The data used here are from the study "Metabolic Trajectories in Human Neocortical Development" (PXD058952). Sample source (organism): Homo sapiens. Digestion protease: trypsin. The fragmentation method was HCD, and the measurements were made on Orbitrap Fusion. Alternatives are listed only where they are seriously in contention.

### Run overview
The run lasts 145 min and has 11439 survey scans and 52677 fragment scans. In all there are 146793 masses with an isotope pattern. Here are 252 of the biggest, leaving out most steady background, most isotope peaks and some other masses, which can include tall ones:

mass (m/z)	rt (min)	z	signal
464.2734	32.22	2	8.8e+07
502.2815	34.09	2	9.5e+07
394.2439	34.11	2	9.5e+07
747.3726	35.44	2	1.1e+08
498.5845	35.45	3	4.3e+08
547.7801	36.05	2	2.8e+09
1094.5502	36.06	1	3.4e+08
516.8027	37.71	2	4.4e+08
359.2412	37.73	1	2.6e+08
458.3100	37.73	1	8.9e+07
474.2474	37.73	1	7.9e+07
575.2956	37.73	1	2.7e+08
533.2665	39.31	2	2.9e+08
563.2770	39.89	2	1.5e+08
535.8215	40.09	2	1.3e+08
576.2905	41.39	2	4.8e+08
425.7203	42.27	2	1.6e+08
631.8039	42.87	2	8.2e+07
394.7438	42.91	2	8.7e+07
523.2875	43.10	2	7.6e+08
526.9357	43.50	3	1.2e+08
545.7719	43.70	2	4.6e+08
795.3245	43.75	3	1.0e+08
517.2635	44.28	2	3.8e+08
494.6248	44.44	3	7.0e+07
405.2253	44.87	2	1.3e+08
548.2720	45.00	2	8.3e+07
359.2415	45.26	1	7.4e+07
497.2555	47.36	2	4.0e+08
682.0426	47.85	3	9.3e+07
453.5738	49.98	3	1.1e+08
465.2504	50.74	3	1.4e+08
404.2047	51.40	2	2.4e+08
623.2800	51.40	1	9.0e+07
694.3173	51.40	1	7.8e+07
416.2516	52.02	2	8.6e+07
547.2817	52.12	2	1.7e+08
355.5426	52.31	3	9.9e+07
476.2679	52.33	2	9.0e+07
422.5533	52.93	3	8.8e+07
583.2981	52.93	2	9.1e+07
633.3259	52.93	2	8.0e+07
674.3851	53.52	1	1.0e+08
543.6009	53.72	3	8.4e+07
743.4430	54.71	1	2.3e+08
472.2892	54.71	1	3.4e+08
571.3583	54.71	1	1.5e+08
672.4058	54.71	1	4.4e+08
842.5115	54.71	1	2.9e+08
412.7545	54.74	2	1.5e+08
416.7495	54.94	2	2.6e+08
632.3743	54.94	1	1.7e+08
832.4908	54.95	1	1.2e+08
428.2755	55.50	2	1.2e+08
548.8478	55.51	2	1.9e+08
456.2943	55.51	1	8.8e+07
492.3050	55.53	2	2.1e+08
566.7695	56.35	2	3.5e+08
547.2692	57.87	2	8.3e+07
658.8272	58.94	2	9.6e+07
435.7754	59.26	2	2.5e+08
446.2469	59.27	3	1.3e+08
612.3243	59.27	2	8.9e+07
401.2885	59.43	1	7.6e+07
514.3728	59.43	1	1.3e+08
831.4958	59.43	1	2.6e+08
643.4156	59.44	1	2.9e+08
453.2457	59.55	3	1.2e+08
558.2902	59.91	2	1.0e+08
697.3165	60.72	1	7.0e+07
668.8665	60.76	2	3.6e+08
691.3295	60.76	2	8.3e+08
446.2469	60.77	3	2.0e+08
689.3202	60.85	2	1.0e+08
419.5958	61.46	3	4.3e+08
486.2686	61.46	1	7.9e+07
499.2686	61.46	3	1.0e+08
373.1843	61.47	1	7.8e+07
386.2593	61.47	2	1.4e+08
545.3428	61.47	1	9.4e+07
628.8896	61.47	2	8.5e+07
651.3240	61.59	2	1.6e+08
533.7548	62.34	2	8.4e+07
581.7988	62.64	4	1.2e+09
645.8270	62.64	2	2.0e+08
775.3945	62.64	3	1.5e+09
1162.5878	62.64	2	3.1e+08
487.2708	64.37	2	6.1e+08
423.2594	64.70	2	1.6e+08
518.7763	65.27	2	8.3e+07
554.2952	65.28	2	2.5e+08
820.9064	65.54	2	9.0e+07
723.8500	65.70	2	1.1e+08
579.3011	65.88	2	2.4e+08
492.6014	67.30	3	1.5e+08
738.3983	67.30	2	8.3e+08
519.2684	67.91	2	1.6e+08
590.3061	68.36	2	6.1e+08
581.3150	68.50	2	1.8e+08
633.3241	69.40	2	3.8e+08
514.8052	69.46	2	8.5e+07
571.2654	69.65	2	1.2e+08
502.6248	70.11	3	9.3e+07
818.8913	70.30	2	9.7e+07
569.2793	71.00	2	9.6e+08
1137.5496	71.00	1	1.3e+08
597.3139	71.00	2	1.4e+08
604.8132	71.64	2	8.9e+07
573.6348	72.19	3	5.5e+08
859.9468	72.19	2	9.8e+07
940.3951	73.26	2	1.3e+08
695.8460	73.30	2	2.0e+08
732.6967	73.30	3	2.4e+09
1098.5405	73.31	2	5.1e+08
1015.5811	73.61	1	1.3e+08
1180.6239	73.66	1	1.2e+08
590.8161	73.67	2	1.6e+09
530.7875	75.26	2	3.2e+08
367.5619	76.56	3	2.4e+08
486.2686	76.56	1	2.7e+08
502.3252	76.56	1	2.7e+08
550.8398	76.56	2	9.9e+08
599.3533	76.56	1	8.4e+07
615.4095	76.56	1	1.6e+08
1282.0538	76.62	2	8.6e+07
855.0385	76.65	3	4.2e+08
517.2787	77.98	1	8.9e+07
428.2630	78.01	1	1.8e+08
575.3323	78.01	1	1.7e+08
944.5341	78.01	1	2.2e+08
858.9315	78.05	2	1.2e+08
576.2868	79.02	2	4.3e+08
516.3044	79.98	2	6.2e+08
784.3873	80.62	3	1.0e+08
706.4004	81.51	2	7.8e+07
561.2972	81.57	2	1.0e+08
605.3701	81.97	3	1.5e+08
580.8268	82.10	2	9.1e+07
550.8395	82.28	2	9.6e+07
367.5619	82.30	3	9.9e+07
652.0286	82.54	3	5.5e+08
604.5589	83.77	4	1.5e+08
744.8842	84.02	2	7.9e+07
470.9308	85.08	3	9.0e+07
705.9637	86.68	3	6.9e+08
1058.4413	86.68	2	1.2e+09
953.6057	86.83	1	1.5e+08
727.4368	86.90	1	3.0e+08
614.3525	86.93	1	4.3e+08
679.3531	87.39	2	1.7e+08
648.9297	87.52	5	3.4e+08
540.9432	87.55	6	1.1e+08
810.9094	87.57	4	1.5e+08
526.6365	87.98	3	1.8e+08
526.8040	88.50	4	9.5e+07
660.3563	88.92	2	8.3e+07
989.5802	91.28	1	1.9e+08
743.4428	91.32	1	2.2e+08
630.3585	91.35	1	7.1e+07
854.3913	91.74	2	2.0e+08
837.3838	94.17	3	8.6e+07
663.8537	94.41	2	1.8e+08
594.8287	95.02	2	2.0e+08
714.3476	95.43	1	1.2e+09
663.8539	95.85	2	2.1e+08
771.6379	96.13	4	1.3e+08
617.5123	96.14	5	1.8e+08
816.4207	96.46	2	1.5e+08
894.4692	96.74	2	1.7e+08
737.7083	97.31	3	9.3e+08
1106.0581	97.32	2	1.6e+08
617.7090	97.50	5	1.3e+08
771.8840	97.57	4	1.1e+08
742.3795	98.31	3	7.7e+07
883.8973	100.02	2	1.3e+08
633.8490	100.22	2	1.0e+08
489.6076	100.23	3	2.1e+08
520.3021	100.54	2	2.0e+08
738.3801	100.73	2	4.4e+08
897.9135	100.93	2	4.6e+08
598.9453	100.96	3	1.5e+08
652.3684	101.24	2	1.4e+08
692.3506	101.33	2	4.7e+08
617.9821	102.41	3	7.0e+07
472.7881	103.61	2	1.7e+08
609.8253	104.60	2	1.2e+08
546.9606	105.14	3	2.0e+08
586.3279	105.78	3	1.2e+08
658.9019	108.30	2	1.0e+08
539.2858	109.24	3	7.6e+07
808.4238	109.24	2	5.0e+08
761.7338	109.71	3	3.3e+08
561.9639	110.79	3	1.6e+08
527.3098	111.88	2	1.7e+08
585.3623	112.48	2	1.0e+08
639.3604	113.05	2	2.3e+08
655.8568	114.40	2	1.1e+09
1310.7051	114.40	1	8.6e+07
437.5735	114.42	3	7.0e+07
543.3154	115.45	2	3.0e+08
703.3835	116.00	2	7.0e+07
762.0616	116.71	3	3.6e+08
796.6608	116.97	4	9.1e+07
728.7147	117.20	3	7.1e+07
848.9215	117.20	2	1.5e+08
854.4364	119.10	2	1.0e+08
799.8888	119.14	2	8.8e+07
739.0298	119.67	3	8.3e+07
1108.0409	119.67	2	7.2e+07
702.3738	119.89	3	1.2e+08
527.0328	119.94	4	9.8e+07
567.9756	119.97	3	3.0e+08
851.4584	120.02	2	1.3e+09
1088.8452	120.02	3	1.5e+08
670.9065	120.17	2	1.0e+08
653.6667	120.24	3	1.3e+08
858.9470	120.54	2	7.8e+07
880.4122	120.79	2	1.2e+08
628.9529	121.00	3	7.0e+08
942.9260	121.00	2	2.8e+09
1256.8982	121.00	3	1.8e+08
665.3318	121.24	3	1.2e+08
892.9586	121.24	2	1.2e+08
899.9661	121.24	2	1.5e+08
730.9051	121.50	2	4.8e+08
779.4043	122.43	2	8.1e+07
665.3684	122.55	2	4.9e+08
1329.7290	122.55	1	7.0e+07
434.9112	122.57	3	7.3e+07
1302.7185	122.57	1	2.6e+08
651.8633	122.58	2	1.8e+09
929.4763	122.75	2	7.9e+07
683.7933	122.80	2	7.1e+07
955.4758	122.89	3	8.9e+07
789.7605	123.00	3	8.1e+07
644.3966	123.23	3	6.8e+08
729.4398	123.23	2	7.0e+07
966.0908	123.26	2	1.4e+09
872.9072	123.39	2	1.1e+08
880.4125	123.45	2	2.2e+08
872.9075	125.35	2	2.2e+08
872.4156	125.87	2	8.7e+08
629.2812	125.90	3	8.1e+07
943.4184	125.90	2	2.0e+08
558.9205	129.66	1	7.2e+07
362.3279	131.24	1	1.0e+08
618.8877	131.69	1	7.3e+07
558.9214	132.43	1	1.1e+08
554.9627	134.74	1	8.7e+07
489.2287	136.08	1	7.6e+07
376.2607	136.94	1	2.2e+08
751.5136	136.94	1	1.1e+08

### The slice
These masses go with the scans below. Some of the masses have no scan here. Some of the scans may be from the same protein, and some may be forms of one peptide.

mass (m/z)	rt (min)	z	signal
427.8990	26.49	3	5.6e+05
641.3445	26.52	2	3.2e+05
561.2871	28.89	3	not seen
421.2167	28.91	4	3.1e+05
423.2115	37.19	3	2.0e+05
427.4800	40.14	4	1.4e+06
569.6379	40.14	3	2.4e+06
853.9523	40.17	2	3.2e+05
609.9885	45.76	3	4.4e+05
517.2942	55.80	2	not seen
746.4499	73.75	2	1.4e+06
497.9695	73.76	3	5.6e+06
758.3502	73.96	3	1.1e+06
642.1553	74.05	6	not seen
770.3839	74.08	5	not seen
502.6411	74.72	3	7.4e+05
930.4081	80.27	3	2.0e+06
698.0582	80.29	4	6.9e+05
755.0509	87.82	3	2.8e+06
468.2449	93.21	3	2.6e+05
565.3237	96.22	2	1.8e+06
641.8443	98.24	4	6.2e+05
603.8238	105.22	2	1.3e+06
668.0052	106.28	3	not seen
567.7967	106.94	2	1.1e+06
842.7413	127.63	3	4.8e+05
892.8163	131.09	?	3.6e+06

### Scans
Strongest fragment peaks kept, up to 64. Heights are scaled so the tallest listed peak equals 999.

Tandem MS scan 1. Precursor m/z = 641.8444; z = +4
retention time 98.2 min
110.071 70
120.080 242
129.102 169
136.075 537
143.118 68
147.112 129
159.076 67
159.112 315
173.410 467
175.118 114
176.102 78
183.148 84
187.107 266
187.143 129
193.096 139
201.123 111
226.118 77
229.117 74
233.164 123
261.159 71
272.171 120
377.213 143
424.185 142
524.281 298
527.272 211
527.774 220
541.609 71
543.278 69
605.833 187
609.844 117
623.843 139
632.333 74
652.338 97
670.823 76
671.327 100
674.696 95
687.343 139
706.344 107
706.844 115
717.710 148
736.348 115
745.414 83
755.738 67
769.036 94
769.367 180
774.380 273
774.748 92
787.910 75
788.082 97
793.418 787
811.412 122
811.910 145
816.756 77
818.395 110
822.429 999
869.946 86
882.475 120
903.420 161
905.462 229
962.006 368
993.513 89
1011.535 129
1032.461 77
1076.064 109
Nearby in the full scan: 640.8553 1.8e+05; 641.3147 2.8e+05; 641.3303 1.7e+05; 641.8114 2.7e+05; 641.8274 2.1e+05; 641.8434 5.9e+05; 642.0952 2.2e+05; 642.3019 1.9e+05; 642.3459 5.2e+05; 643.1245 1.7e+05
Match: VSGGLEVLAEK(+14.02)C(+57.02)PNLTHLNLSGNK (0.75); VSGGLEVLAE(+14.02)KC(+57.02)PNLTHLNLSGNK (0.10)
Protein: Acidic leucine-rich nuclear phosphoprotein 32 family member A (ANP32A, P39687)
Assignments (top candidate): {"imm. H": 110.071, "y1-H2O": 129.102, "y1": 147.112, "a2": 159.112, "b2": 187.107, "int LS": 201.123, "b3-H2O": 226.118, "int EV": 229.117, "b6": 543.278, "y11(2+)": 605.833, "y6": 632.333, "y18(3+)": 674.696, "y19(3+)": 717.710, "y7": 745.414, "y22(3+)": 793.418, "y23(3+)": 822.429, "y15(2+)": 869.946, "y8": 882.475, "y16(2+)": 905.462, "y17(2+)": 962.006, "y18(2+)": 1011.535, "y19(2+)": 1076.064}

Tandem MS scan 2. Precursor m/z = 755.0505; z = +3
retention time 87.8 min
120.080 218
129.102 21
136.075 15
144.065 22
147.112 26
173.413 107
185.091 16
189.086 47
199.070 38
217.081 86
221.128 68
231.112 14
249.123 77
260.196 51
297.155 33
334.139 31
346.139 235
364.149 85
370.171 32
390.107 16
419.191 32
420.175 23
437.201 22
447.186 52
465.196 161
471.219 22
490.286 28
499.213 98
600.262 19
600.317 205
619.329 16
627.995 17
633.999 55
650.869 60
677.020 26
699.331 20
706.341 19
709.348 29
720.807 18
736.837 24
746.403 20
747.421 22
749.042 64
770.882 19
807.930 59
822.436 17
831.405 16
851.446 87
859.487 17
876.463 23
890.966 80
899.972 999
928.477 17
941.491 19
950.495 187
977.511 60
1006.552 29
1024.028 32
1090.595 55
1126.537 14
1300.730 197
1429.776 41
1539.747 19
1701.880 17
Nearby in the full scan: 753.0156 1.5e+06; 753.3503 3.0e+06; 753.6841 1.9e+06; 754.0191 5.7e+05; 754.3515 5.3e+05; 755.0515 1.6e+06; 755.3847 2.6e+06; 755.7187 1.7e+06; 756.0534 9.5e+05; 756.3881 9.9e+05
Match: DTFTPSGQEPILTEKETELK (0.99)
Protein: Microtubule-associated protein 2 (MAP2, P11137)
Assignments: {"imm. F": 120.080, "y1-H2O": 129.102, "y1": 147.112, "int PS": 185.091, "a2": 189.086, "b2-H2O": 199.070, "b2": 217.081, "int TF-CO": 221.128, "int TF-H2O": 231.112, "int TF": 249.123, "y2": 260.196, "b3-H2O": 346.139, "b3": 364.149, "int PSGQ": 370.171, "a4": 437.201, "b4-H2O": 447.186, "b4": 465.196, "y4": 490.286, "int PSGQE": 499.213, "y5": 619.329, "y17(3+)": 633.999, "y11(2+)": 650.869, "y6": 747.421, "prec-H2O(3+)": 749.042, "y14(2+)": 807.930, "y15(2+)": 851.446, "y7": 876.463, "y16-H2O(2+)": 890.966, "y16(2+)": 899.972, "y17-H2O(2+)": 941.491, "y17(2+)": 950.495, "y8": 977.511, "y18(2+)": 1024.028, "y9": 1090.595, "y11": 1300.730, "y12": 1429.776, "y15": 1701.880}

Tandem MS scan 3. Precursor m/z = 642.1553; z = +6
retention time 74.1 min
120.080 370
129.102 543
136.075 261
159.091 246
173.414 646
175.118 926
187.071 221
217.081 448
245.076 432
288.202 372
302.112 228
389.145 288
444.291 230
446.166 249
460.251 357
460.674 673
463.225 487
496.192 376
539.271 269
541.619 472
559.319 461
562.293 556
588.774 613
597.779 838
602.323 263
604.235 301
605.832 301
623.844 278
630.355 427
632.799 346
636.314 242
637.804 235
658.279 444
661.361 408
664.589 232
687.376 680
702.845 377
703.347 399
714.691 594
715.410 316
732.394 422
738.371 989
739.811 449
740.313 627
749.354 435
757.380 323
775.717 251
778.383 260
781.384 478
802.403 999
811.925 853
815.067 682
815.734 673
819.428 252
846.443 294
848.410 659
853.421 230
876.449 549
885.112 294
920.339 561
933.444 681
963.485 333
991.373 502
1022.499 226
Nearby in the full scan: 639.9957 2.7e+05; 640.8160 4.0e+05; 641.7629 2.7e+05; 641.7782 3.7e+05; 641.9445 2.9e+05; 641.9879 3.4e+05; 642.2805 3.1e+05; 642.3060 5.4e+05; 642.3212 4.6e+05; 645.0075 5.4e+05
Match: DEAKAPHWTSAPLTEASAHSHPPEIKDQGGAGEGLVR with an M+1 precursor (0.90)
Protein: Microtubule-associated protein 2 (MAP2, P11137)
Assignments: {"imm. W": 159.091, "y1": 175.118, "a2": 217.081, "b2": 245.076, "y4": 444.291, "y16(3+)": 541.619, "b11-H2O(2+)": 588.774, "b11(2+)": 597.779, "y6": 630.355, "b13(2+)": 702.845, "b13(2+) isotope": 703.347, "y21(3+)": 714.691, "y22(3+)": 738.371, "b7": 749.354, "y23(3+)": 781.384, "y16(2+)": 811.925, "y24(3+)": 815.067, "y26(3+)": 885.112}

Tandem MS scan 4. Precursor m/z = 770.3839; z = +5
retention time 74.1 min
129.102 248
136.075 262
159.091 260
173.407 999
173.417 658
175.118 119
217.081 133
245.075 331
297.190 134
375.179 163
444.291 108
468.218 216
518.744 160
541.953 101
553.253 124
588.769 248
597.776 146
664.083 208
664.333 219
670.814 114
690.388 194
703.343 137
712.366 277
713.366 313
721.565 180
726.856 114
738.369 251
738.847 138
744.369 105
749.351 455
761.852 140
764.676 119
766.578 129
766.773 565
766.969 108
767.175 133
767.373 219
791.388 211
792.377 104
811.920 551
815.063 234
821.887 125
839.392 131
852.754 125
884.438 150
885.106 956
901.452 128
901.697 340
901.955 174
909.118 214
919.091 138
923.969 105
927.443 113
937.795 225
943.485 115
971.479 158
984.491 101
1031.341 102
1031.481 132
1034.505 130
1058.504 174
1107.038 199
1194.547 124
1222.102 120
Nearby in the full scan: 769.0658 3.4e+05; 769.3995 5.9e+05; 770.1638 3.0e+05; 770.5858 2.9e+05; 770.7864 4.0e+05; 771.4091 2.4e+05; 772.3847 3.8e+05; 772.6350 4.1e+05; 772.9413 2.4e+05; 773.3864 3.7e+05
Match: DEAKAPHWTSAPLTEASAHSHPPEIKDQGGAGEGLVR with an M+1 precursor (0.90)
Protein: Microtubule-associated protein 2 (MAP2, P11137)
Assignments: {"imm. W": 159.091, "y1": 175.118, "a2": 217.081, "b2": 245.075, "int KAP": 297.190, "b7(2+)": 375.179, "y4": 444.291, "b8(2+)": 468.218, "b9(2+)": 518.744, "b10-H2O(2+)": 553.253, "b11-H2O(2+)": 588.769, "b11(2+)": 597.776, "y22(3+)": 738.369, "b14-H2O(2+)": 744.369, "b7": 749.351, "prec-H2O(5+)": 766.578, "prec-NH3(5+)": 766.773, "prec-NH3(5+) isotope": 766.969, "prec-NH3(5+) 2nd isotope": 767.175, "prec-NH3(5+) 3rd isotope": 767.373, "y16(2+)": 811.920, "y24(3+)": 815.063, "y25(3+)": 852.754, "y26(3+)": 885.106, "y18(2+)": 923.969, "y28(3+)": 937.795, "y10": 943.485, "y29(3+)": 971.479, "y11": 1058.504, "y22(2+)": 1107.038, "b11": 1194.547, "y24(2+)": 1222.102}

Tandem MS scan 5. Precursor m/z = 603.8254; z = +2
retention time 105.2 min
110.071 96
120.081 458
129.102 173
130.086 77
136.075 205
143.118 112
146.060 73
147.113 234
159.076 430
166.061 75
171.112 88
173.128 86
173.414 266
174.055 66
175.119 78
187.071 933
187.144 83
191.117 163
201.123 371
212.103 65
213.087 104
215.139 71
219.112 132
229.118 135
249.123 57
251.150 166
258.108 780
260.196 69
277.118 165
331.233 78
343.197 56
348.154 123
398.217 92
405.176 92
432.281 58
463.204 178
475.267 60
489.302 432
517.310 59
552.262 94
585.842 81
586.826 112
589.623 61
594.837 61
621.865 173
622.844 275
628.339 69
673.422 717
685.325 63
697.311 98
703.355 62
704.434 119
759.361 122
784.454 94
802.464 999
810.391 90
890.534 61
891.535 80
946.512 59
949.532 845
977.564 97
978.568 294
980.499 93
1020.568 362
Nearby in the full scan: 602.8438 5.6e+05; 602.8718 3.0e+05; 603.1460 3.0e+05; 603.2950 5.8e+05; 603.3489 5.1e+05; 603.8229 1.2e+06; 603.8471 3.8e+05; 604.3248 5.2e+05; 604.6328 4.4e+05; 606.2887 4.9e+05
Match: DAAFEALGTALK (0.99)
Protein: Cytoskeleton-associated protein 5 (CKAP5, Q14008)
Assignments: {"imm. F": 120.081, "y1-H2O": 129.102, "y1-NH3": 130.086, "int LG-CO": 143.118, "y1": 147.113, "a2": 159.076, "int LG": 171.112, "b2": 187.071, "int AF-CO": 191.117, "int AF": 219.112, "int FE-CO": 249.123, "b3": 258.108, "y2": 260.196, "int FE": 277.118, "y3": 331.233, "int ALGT": 343.197, "int AFE": 348.154, "b4": 405.176, "y4": 432.281, "y9(2+)": 475.267, "y5": 489.302, "y7": 673.422, "y8-H2O": 784.454, "y8": 802.464, "y9": 949.532, "y10": 1020.568}

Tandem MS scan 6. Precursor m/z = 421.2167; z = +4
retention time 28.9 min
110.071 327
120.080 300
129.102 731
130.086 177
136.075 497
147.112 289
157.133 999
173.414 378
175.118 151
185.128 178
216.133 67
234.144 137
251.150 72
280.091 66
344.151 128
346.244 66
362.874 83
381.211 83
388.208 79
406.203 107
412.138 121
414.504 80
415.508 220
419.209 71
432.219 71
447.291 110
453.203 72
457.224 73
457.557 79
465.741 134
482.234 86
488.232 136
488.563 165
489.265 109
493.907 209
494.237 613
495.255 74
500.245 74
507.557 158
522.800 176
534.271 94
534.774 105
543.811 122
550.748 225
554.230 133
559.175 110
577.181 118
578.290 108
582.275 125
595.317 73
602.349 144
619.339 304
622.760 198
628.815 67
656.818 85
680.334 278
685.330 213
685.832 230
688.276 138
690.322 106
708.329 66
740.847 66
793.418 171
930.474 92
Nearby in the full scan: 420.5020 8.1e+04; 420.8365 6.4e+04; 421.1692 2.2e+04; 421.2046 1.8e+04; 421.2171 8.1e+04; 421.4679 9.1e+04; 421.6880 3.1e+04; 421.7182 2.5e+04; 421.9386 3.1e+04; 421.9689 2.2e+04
Match: AIQGGTSHHLGQNFSK (0.99)
Protein: Bifunctional glutamate/proline--tRNA ligase (EPRS1, P07814)
Assignments: {"imm. H": 110.071, "imm. F": 120.080, "y1-H2O": 129.102, "y1-NH3": 130.086, "y1": 147.112, "a2": 157.133, "b2": 185.128, "y2-H2O": 216.133, "y2": 234.144, "y3": 381.211, "y7-H2O(2+)": 388.208, "y11(3+)": 419.209, "y13(3+)": 457.224, "y13(3+) isotope": 457.557, "y8(2+)": 465.741, "y4": 495.255, "y9(2+)": 534.271, "y9(2+) isotope": 534.774, "y12(2+)": 656.818, "y6": 680.334, "y13(2+)": 685.330, "y13(2+) isotope": 685.832, "y14-NH3(2+)": 740.847, "y7": 793.418, "y8": 930.474}
Looks chimeric with: IKSEHPGLSIGDTAKK (4+), giving y3 346.244, y4 447.291, b5 595.317, y6 619.339

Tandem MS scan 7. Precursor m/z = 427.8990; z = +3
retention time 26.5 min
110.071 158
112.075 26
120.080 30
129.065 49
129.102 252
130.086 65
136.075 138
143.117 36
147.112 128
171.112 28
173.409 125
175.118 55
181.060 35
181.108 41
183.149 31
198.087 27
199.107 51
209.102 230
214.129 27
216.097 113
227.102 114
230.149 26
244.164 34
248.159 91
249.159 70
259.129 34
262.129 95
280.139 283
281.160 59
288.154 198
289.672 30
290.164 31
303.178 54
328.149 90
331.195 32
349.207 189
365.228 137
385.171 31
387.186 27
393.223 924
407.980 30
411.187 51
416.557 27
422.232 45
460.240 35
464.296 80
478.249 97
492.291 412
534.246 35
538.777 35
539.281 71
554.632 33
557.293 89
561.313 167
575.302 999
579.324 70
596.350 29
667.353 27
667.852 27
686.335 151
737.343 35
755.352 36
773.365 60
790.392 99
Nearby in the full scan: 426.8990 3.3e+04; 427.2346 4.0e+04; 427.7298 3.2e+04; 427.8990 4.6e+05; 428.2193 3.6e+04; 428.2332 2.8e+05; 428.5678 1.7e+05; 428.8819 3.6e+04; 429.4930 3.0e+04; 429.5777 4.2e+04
Match: HAALVSQPETTK (0.99)
Protein: Microtubule-associated protein 2 (MAP2, P11137)
Assignments: {"imm. H": 110.071, "y1-H2O": 129.102, "y1-NH3": 130.086, "y1": 147.112, "a2": 181.108, "int SQ-H2O": 198.087, "int PE-CO": 199.107, "b2": 209.102, "int SQ": 216.097, "int PE": 227.102, "y2-H2O": 230.149, "y2": 248.159, "b3-H2O": 262.129, "b3": 280.139, "b6-H2O(2+)": 281.160, "y5(2+)": 288.154, "b6(2+)": 290.164, "int PET": 328.149, "y3-H2O": 331.195, "y3": 349.207, "a4": 365.228, "y7-NH3(2+)": 387.186, "b4": 393.223, "y4-H2O": 460.240, "a5": 464.296, "y4": 478.249, "b5": 492.291, "y5-H2O": 557.293, "b6-H2O": 561.313, "y5": 575.302, "b6": 579.324, "y6-NH3": 686.335, "y7-NH3": 773.365, "y7": 790.392}

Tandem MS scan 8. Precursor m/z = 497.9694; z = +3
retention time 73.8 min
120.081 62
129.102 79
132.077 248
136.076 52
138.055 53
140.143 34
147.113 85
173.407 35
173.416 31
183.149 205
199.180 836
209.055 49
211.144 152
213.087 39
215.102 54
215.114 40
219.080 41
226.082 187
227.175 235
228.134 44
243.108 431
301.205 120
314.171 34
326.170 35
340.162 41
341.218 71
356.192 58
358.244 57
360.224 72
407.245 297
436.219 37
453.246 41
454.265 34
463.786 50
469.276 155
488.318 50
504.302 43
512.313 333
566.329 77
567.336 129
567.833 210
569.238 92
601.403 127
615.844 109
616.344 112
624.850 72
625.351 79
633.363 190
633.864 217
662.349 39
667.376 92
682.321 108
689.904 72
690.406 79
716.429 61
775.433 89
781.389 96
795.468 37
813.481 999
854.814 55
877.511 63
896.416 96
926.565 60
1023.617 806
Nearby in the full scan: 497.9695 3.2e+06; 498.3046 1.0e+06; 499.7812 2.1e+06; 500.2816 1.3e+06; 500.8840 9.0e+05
Match: LINQPLPDLKNVK (0.99)
Protein: Microtubule-associated protein 2 (MAP2, P11137)
Assignments: {"y1-H2O": 129.102, "y1": 147.113, "int PL-CO": 183.149, "a2": 199.180, "int PL": 211.144, "int PD": 213.087, "int NQ-CO": 215.114, "b2": 227.175, "int IN": 228.134, "int NQ": 243.108, "y5(2+)": 301.205, "int LPD": 326.170, "int NQP": 340.162, "b3": 341.218, "int INQ": 356.192, "y3": 360.224, "y7(2+)": 407.245, "int INQP": 453.246, "int PDLK": 454.265, "y8(2+)": 463.786, "b4": 469.276, "y4": 488.318, "y9(2+)": 512.313, "b5": 566.329, "y10-H2O(2+)": 567.336, "y10-NH3(2+)": 567.833, "y5": 601.403, "y11-NH3(2+)": 624.850, "y11-NH3(2+) isotope": 625.351, "y11(2+)": 633.363, "y11(2+) isotope": 633.864, "int PDLKNV": 667.376, "y12(2+)": 689.904, "y12(2+) isotope": 690.406, "y6": 716.429, "y7-H2O": 795.468, "y7": 813.481, "y8": 926.565, "y9": 1023.617}

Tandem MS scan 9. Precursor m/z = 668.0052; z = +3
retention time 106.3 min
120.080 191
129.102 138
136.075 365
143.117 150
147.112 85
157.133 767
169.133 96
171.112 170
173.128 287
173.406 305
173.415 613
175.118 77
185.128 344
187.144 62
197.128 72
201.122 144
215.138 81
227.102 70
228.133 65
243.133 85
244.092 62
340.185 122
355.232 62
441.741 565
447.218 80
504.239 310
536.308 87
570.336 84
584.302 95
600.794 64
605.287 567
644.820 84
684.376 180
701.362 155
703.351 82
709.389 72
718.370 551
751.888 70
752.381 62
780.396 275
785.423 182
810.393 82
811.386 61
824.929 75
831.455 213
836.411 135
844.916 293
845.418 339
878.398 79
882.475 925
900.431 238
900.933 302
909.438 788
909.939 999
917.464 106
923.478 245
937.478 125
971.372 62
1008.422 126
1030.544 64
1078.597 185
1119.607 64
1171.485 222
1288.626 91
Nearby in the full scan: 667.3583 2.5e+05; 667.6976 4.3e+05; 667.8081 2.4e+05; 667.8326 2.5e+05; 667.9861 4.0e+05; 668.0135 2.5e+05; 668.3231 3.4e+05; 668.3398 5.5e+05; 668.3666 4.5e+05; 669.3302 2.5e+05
Match: AIEEGTLEEIEEEVRQK (0.99)
Protein: SWI/SNF-related matrix-associated actin-dependent regulator of chromatin subfamily A member 4 (SMARCA4, P51532)
Assignments: {"y1-H2O": 129.102, "y1": 147.112, "a2": 157.133, "b2": 185.128, "y10(2+)": 644.820, "y11(2+)": 701.362, "y12(2+)": 751.888, "y13(2+)": 780.396, "y14-NH3(2+)": 836.411, "y14(2+)": 844.916, "y14(2+) isotope": 845.418, "y7-NH3": 900.431, "y15-NH3(2+)": 900.933, "y15(2+)": 909.438, "y15(2+) isotope": 909.939, "y7": 917.464, "y8": 1030.544, "y10": 1288.626}
Looks chimeric with: TVDFTQDSNYLLTGGQDK (3+), giving b2 201.122, y4 447.218, y5 504.239, y6 605.287, y7 718.370, y8 831.455, b9 1008.422, b10 1171.485

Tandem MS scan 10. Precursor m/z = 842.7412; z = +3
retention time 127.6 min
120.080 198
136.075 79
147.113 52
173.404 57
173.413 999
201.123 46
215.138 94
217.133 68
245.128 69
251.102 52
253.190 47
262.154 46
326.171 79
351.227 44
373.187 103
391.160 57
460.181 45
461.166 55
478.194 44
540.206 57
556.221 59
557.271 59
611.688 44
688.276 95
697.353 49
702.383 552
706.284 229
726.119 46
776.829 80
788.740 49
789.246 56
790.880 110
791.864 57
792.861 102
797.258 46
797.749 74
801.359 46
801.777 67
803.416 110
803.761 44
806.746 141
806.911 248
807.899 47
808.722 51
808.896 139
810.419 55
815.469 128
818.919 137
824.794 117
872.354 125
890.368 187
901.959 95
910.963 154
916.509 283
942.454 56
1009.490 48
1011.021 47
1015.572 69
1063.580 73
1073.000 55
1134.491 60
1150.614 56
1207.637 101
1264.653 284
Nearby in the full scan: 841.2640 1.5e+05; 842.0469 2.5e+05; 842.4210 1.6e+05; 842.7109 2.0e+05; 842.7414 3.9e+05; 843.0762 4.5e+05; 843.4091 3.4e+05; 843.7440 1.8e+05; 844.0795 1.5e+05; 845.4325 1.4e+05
Match: QFDSPMPSPFQGGSFTLPLDVMK (0.99)
Protein: Microtubule-associated protein 2 (MAP2, P11137)
Assignments: {"imm. F": 120.080, "y1": 147.113, "int TL": 215.138, "int PF-CO": 217.133, "int PF": 245.128, "int PLD": 326.171, "int PFQ": 373.187, "b3": 391.160, "b4-H2O": 460.181, "b4-NH3": 461.166, "b4": 478.194, "int PSPFQ": 557.271, "b6-H2O": 688.276, "y6": 702.383, "b6": 706.284, "y7": 815.469, "y15(2+)": 818.919, "b8-H2O": 872.354, "b8": 890.368, "y17-H2O(2+)": 901.959, "y17(2+)": 910.963, "y8": 916.509, "y9": 1063.580, "b10": 1134.491, "y10": 1150.614, "y11": 1207.637, "y12": 1264.653}

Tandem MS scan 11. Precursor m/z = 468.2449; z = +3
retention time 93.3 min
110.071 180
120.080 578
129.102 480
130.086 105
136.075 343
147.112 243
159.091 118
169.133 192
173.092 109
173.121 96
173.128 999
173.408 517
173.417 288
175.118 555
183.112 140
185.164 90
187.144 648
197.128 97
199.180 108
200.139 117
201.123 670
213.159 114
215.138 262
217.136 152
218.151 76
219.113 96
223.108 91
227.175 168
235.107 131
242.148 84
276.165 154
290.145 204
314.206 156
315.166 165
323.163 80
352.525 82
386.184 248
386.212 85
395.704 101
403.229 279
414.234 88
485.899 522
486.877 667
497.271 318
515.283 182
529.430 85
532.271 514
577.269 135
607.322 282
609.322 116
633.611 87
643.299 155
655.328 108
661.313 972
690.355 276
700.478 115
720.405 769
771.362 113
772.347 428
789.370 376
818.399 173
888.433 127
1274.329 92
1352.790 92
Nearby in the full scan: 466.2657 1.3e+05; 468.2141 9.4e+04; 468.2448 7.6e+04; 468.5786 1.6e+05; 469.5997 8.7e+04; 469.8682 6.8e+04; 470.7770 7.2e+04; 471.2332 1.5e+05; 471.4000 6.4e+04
Match: TVLSNVQEELDR (0.99)
Protein: Cytoplasmic dynein 1 light intermediate chain 2 (DYNC1LI2, O43237)
Assignments: {"a2": 173.128, "y1": 175.118, "b2-H2O": 183.112, "b2": 201.123, "y2": 290.145, "b3": 314.206, "int LSN": 315.166, "y6-H2O(2+)": 386.184, "y3": 403.229, "int VLSN": 414.234, "b5-H2O": 497.271, "b5": 515.283, "y4": 532.271, "y5-H2O": 643.299, "y5": 661.313, "y6-H2O": 771.362, "y6-NH3": 772.347, "y6": 789.370, "y7": 888.433}

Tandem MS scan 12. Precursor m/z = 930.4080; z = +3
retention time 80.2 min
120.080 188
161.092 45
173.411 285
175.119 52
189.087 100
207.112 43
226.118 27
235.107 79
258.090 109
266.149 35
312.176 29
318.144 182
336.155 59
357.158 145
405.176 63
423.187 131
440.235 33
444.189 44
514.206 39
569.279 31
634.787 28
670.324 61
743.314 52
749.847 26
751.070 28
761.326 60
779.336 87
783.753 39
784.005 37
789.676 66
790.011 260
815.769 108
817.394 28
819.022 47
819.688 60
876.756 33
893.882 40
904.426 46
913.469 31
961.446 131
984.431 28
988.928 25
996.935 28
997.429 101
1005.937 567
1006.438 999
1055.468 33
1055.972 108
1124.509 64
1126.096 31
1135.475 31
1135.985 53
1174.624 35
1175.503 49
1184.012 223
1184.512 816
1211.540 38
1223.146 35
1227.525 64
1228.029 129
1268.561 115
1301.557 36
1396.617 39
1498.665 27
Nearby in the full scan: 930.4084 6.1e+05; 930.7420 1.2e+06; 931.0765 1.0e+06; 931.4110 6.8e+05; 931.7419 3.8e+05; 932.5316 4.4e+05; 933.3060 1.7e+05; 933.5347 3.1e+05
Match: TSFSPC(+57.02)VPQC(+57.02)QTQGSYGSFTEQHR (0.99)
Protein: Keratinocyte proline-rich protein (KPRP, Q5T749) (or a close relative), a common contaminant
Assignments: {"imm. F": 120.080, "a2": 161.092, "y1": 175.119, "b2": 189.087, "int SF-CO": 207.112, "int PQ": 226.118, "int SF": 235.107, "int PC(+57.02)": 258.090, "y2": 312.176, "b3-H2O": 318.144, "b3": 336.155, "int PC(+57.02)V": 357.158, "b4-H2O": 405.176, "b4": 423.187, "y3": 440.235, "int SPC(+57.02)V": 444.189, "int PQC(+57.02)Q": 514.206, "y4": 569.279, "y11(2+)": 634.787, "y5": 670.324, "int PQC(+57.02)QTQ": 743.314, "b7-H2O": 761.326, "b7": 779.336, "y6": 817.394, "y7": 904.426, "y8": 961.446, "y17-H2O(2+)": 996.935, "y17-NH3(2+)": 997.429, "y17(2+)": 1005.937, "y17(2+) isotope": 1006.438, "y18(2+)": 1055.468, "y9": 1124.509, "y20-NH3(2+)": 1175.503, "y20(2+)": 1184.012, "y10": 1211.540, "y21(2+)": 1227.525, "y21(2+) isotope": 1228.029, "y11": 1268.561, "y12": 1396.617}

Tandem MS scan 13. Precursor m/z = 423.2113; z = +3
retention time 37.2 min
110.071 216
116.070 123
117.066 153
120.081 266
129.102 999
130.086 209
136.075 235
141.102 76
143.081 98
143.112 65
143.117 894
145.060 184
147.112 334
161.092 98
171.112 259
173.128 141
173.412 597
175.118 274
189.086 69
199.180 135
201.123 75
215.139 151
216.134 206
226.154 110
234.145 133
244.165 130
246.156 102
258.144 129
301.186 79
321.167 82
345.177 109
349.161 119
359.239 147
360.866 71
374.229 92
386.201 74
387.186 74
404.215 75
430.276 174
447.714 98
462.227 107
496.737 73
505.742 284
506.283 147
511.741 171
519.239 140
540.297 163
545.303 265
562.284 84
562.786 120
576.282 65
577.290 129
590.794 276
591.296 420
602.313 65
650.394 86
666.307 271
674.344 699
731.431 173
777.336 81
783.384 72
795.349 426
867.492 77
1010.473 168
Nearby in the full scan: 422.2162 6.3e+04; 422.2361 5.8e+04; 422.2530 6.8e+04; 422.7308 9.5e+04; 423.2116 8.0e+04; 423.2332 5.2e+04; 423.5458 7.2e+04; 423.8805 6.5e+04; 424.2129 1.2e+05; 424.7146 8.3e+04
Match: SGLSKEFDQEK (0.99)
Protein: Microtubule-associated protein 2 (MAP2, P11137)
Assignments: {"a2": 117.066, "imm. F": 120.081, "y1-H2O": 129.102, "y1-NH3": 130.086, "b2": 145.060, "y1": 147.112, "b3": 258.144, "b4": 345.177, "y3-H2O": 386.201, "y3-NH3": 387.186, "y3": 404.215, "y7(2+)": 462.227, "b9(2+)": 496.737, "y8(2+)": 505.742, "y4": 519.239, "y9(2+)": 562.284, "y10(2+)": 590.794, "b6": 602.313, "y5": 666.307, "y6-H2O": 777.336, "y6": 795.349, "y8": 1010.473}

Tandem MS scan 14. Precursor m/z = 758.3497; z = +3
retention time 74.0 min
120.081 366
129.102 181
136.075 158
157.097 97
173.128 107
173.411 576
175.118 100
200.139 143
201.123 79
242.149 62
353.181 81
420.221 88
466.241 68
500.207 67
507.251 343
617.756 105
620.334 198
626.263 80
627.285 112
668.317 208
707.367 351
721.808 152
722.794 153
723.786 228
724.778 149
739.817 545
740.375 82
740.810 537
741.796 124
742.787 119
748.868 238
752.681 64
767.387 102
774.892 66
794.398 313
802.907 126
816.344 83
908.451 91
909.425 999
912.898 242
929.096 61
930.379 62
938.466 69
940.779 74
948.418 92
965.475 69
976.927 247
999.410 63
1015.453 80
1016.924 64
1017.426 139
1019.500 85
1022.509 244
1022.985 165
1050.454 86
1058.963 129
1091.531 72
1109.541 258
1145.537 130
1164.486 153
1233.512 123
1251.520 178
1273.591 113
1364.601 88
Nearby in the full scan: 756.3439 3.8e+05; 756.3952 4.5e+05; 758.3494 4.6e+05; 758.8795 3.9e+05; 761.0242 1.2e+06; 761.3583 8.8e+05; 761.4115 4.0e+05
Match: GVSGDRDENSFSLN(+0.98)SSISSSAR (0.99)
Protein: Microtubule-associated protein 2 (MAP2, P11137)
Assignments: {"imm. F": 120.081, "a2": 129.102, "b2": 157.097, "int SL-CO": 173.128, "y1": 175.118, "int SL": 201.123, "y4": 420.221, "b10-H2O(2+)": 500.207, "y5": 507.251, "b12-NH3(2+)": 617.756, "y6": 620.334, "b12(2+)": 626.263, "y7": 707.367, "y8": 794.398, "b8": 816.344, "y9": 909.425, "b9": 930.379, "b10-H2O": 999.410, "y19(2+)": 1015.453, "b10": 1017.426, "y10": 1022.509, "y20-NH3(2+)": 1050.454, "y20(2+)": 1058.963, "y11-H2O": 1091.531, "y11": 1109.541, "b11": 1164.486, "b12-H2O": 1233.512, "b12": 1251.520, "b13": 1364.601}

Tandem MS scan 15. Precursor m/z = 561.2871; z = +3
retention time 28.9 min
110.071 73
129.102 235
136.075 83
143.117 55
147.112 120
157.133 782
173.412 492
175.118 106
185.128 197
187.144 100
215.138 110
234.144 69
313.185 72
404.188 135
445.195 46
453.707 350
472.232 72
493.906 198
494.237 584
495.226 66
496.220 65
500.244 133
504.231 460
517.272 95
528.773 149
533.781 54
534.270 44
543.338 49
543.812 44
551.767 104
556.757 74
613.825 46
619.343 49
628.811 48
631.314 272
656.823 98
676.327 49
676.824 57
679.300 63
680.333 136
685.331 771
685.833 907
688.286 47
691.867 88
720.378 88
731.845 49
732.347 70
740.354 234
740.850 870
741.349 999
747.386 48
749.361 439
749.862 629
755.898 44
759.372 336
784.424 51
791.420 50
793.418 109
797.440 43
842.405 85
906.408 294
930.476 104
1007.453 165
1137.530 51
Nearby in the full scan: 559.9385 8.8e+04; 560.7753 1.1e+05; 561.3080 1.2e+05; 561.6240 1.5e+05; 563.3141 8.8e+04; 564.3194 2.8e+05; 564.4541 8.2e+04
The same neutral mass as scan 6, in a different charge state and at about the same time. Shared peaks include that scan's y1, y2, y6, y7, y8, y9(2+), y12(2+) and y13(2+).
Match: AIQGGTSHHLGQNFSK (0.99)
Protein: Bifunctional glutamate/proline--tRNA ligase (EPRS1, P07814)
Assignments: {"imm. H": 110.071, "y1-H2O": 129.102, "y1": 147.112, "a2": 157.133, "b2": 185.128, "y2": 234.144, "b3": 313.185, "y9(2+)": 534.270, "y12(2+)": 656.823, "y13-H2O(2+)": 676.327, "y13-NH3(2+)": 676.824, "y6": 680.333, "y13(2+)": 685.331, "y13(2+) isotope": 685.833, "y14-H2O(2+)": 740.354, "y14-NH3(2+)": 740.850, "y14-NH3(2+) isotope": 741.349, "y14(2+)": 749.361, "y14(2+) isotope": 749.862, "y7": 793.418, "y8": 930.476, "y10-NH3": 1137.530}
Looks chimeric with: ITM(+15.99)QNLNDR (2+), giving y1 175.118, b2 215.138, y3 404.188, y4 517.272, y5 631.314, y6 759.372, y7 906.408, y8 1007.453

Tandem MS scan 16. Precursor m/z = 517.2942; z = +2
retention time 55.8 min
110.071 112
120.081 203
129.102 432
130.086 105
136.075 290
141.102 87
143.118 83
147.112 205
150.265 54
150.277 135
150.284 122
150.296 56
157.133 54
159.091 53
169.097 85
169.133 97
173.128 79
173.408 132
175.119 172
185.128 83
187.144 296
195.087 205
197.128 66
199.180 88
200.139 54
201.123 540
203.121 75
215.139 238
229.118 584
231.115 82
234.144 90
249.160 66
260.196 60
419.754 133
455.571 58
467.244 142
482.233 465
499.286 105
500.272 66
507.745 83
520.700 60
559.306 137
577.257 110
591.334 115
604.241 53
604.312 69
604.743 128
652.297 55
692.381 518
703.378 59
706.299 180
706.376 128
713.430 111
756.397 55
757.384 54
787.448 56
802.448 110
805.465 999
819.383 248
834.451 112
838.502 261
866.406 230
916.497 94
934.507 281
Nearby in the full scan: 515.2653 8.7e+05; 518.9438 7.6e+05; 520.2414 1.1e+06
Match: VEITTETIK (0.99)
Protein: GPI-anchor transamidase (PIGK, Q92643)
Assignments: {"y1-H2O": 129.102, "y1-NH3": 130.086, "y1": 147.112, "a2": 201.123, "b2": 229.118, "y2": 260.196, "y5": 591.334, "y6": 692.381, "y7-H2O": 787.448, "y7": 805.465, "y8-H2O": 916.497, "y8": 934.507}

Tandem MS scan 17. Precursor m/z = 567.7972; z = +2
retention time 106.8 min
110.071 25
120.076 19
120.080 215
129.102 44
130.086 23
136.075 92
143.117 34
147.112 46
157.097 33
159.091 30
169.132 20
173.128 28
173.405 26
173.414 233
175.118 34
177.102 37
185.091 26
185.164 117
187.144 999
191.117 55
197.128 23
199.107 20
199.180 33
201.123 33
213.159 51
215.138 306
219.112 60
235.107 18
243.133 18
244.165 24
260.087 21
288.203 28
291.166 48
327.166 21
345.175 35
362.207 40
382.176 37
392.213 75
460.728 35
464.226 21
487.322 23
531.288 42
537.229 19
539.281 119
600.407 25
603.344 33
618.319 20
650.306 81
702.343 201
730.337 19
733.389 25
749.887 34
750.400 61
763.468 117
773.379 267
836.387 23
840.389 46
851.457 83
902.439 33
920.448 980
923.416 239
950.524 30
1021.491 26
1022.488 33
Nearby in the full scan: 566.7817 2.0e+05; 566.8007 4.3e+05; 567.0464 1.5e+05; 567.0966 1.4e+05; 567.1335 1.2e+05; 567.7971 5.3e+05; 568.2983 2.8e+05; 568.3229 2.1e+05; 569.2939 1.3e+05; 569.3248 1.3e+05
Match: TIFAYFTGSK (0.99)
Protein: Thioredoxin domain-containing protein 17 (TXNDC17, Q9BRA2)
Assignments: {"imm. F": 120.080, "y1-H2O": 129.102, "y1-NH3": 130.086, "imm. Y": 136.075, "y1": 147.112, "a2": 187.144, "int FA-CO": 191.117, "b2-H2O": 197.128, "b2": 215.138, "int FA": 219.112, "int AY": 235.107, "y3": 291.166, "b3": 362.207, "int FAY": 382.176, "y4": 392.213, "y8(2+)": 460.728, "y5": 539.281, "y6": 702.343, "y7": 773.379, "y8-H2O": 902.439, "y8": 920.448}

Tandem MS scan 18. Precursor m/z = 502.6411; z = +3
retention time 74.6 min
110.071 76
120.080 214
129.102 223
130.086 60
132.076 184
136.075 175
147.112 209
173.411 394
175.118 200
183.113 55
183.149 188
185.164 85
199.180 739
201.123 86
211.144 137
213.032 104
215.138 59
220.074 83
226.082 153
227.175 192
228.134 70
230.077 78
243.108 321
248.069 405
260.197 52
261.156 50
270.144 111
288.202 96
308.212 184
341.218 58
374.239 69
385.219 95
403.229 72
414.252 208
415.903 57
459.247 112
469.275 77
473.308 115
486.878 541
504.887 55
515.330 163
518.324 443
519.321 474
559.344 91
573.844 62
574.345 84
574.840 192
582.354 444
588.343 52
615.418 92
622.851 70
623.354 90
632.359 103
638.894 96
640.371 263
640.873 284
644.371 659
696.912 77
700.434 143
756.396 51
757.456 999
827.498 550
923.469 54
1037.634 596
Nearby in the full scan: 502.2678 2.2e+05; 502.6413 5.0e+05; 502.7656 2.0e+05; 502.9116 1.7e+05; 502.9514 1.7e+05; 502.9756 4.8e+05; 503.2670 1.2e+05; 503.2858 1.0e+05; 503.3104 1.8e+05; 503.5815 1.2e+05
Match: LINQPLPDLK(+14.02)NVK (0.25)
Protein: Microtubule-associated protein 2 (MAP2, P11137), if the peptide is right
Assignments: {"y1-H2O": 129.102, "y1-NH3": 130.086, "y1": 147.112, "a2": 199.180, "b2": 227.175, "y5(2+)": 308.212, "b3": 341.218, "y7(2+)": 414.252, "b4": 469.275, "y9(2+)": 519.321, "b10(2+)": 573.844, "y10-H2O(2+)": 574.345, "y10-NH3(2+)": 574.840, "y5": 615.418, "y11(2+)": 640.371, "y11(2+) isotope": 640.873, "y12(2+)": 696.912, "y7": 827.498, "y9": 1037.634}

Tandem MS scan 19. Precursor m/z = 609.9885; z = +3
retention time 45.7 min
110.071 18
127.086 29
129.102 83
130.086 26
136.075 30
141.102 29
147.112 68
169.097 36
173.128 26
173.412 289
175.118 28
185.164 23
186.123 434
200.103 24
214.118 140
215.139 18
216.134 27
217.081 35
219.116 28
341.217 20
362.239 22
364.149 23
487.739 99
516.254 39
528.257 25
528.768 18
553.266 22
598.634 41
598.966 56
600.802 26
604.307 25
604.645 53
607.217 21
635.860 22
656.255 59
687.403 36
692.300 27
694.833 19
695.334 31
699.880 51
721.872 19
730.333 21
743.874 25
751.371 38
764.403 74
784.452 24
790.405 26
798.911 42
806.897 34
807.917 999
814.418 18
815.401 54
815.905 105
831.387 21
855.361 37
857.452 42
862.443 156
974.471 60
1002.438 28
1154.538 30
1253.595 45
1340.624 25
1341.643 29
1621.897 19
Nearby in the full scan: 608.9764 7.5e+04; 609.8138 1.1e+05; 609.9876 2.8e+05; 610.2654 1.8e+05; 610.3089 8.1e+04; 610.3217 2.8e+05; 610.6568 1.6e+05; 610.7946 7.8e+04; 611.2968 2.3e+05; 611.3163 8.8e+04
Match: NVSEELDRTPPEVSKK (0.99)
Protein: Splicing factor 3B subunit 3 (SF3B3, Q15393)
Assignments: {"y1-H2O": 129.102, "y1-NH3": 130.086, "y1": 147.112, "a2": 186.123, "b2": 214.118, "int SK": 216.134, "int SE": 217.081, "y3": 362.239, "prec-NH3(3+)": 604.307, "prec-NH3(3+) isotope": 604.645, "y6": 687.403, "y12(2+)": 699.880, "y13(2+)": 764.403, "y7": 784.452, "y14-H2O(2+)": 798.911, "y14(2+)": 807.917, "y15(2+)": 857.452}

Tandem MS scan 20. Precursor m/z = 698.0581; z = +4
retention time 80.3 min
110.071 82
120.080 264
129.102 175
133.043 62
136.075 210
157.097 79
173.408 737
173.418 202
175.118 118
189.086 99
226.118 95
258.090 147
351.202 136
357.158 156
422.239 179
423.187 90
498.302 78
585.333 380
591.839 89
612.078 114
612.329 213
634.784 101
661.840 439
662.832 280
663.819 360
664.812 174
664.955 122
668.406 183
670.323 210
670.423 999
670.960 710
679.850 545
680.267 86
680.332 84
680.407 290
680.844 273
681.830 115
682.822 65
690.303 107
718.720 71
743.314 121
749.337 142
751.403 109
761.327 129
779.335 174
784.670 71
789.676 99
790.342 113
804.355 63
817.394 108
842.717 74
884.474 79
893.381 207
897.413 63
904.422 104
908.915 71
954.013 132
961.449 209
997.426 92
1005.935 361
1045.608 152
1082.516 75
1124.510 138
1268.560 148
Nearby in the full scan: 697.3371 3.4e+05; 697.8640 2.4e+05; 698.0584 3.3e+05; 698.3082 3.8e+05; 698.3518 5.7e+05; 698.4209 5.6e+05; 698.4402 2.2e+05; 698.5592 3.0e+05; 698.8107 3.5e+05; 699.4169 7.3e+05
Same neutral mass as scan 12, at another charge and at about the same time. Recurring here: scan 12's y5, y6, y7, y8, y9, y11, y11(2+) and y17(2+).
Match: TSFSPC(+57.02)VPQC(+57.02)QTQGSYGSFTEQHR (0.99)
Protein: Keratinocyte proline-rich protein (KPRP, Q5T749) (or a close relative), a common contaminant
Assignments: {"imm. H": 110.071, "imm. F": 120.080, "imm. C(cam)": 133.043, "imm. Y": 136.075, "y1": 175.118, "b2": 189.086, "int PC(+57.02)V": 357.158, "b4": 423.187, "y11(2+)": 634.784, "y5": 670.323, "y17(3+)": 670.960, "b6": 680.267, "y12-NH3(2+)": 690.303, "int PQC(+57.02)QTQ": 743.314, "y13(2+)": 749.337, "b7-H2O": 761.327, "b7": 779.335, "y20(3+)": 789.676, "y14-H2O(2+)": 804.355, "y6": 817.394, "y15(2+)": 893.381, "y7": 904.422, "y8": 961.449, "y17-NH3(2+)": 997.426, "y17(2+)": 1005.935, "y9": 1124.510, "y11": 1268.560}

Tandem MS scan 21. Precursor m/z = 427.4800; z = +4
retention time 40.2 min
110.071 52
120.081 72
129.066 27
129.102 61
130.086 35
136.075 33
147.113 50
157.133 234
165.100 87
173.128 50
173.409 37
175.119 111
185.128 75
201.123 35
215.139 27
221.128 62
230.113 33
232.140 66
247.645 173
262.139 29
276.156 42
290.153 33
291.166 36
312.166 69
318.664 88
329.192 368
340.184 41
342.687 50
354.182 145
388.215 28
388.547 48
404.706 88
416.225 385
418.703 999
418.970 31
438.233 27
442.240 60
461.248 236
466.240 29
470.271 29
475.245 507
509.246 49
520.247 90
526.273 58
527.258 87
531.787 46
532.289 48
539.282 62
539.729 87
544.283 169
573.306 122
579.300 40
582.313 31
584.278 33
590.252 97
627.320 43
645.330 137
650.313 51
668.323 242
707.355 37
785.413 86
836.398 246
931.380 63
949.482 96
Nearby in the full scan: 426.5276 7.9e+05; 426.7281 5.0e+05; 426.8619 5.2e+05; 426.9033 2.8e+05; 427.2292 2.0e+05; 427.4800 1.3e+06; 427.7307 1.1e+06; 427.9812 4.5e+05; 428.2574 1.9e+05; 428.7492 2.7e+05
Match: ARVDHGAEIITQSPGR (0.99)
Protein: Microtubule-associated protein 2 (MAP2, P11137)
Assignments: {"imm. H": 110.071, "int GA": 129.066, "y3(2+)": 165.100, "y1": 175.119, "int IT": 215.139, "int TQ": 230.113, "y2": 232.140, "b5(2+)": 290.153, "y3-NH3": 312.166, "b6(2+)": 318.664, "y3": 329.192, "b7(2+)": 354.182, "b11(3+)": 388.547, "y4": 416.225, "b8(2+)": 418.703, "b4": 442.240, "b9-H2O(2+)": 466.240, "b9(2+)": 475.245, "y5-H2O": 526.273, "y5-NH3": 527.258, "b10(2+)": 531.787, "b10(2+) isotope": 532.289, "y5": 544.283, "b11-H2O(2+)": 573.306, "b5": 579.300, "b11(2+)": 582.313, "y6-H2O": 627.320, "y6": 645.330, "b7": 707.355, "b8": 836.398, "b9": 949.482}

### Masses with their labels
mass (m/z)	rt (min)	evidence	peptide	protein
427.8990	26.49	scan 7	HAALVSQPETTK	MAP2
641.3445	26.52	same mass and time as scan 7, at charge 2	HAALVSQPETTK	MAP2
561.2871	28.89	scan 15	AIQGGTSHHLGQNFSK	EPRS1
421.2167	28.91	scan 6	AIQGGTSHHLGQNFSK	EPRS1
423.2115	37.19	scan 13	SGLSKEFDQEK	MAP2
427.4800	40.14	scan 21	ARVDHGAEIITQSPGR	MAP2
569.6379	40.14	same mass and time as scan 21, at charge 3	ARVDHGAEIITQSPGR	MAP2
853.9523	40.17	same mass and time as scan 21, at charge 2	ARVDHGAEIITQSPGR	MAP2
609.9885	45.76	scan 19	NVSEELDRTPPEVSKK	SF3B3
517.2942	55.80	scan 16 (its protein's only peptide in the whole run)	VEITTETIK	PIGK (rests on one peptide)
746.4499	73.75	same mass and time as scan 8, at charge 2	LINQPLPDLKNVK	MAP2
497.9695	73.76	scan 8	LINQPLPDLKNVK	MAP2
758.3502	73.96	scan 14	GVSGDRDENSFSLN(+0.98)SSISSSAR	MAP2
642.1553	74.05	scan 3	DEAKAPHWTSAPLTEASAHSHPPEIKDQGGAGEGLVR with an M+1 precursor	MAP2
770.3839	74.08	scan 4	DEAKAPHWTSAPLTEASAHSHPPEIKDQGGAGEGLVR with an M+1 precursor	MAP2
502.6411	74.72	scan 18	LINQPLPDLK(+14.02)NVK (only a guess)	MAP2, if the peptide is right
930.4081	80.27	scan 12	TSFSPC(+57.02)VPQC(+57.02)QTQGSYGSFTEQHR	KPRP (or a close relative), a contaminant
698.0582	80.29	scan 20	TSFSPC(+57.02)VPQC(+57.02)QTQGSYGSFTEQHR	KPRP (or a close relative), a contaminant
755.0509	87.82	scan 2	DTFTPSGQEPILTEKETELK	MAP2
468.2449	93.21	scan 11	TVLSNVQEELDR	DYNC1LI2
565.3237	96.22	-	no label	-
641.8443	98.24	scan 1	VSGGLEVLAEK(+14.02)C(+57.02)PNLTHLNLSGNK (site uncertain)	ANP32A
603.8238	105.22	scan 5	DAAFEALGTALK	CKAP5
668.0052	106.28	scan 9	AIEEGTLEEIEEEVRQK	SMARCA4
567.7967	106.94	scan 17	TIFAYFTGSK	TXNDC17
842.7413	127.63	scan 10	QFDSPMPSPFQGGSFTLPLDVMK	MAP2
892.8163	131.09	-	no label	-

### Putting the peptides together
- Scans 2, 3, 4, 7, 8, 10, 13, 14 and 21: 8 peptides of Microtubule-associated protein 2 (MAP2, P11137). These scans cover residues 7-43, 194-205, 308-330, 424-443, 944-954, 1553-1574, 1662-1674 and 1770-1785 of its 1827 residues. Scan 18 may belong here too.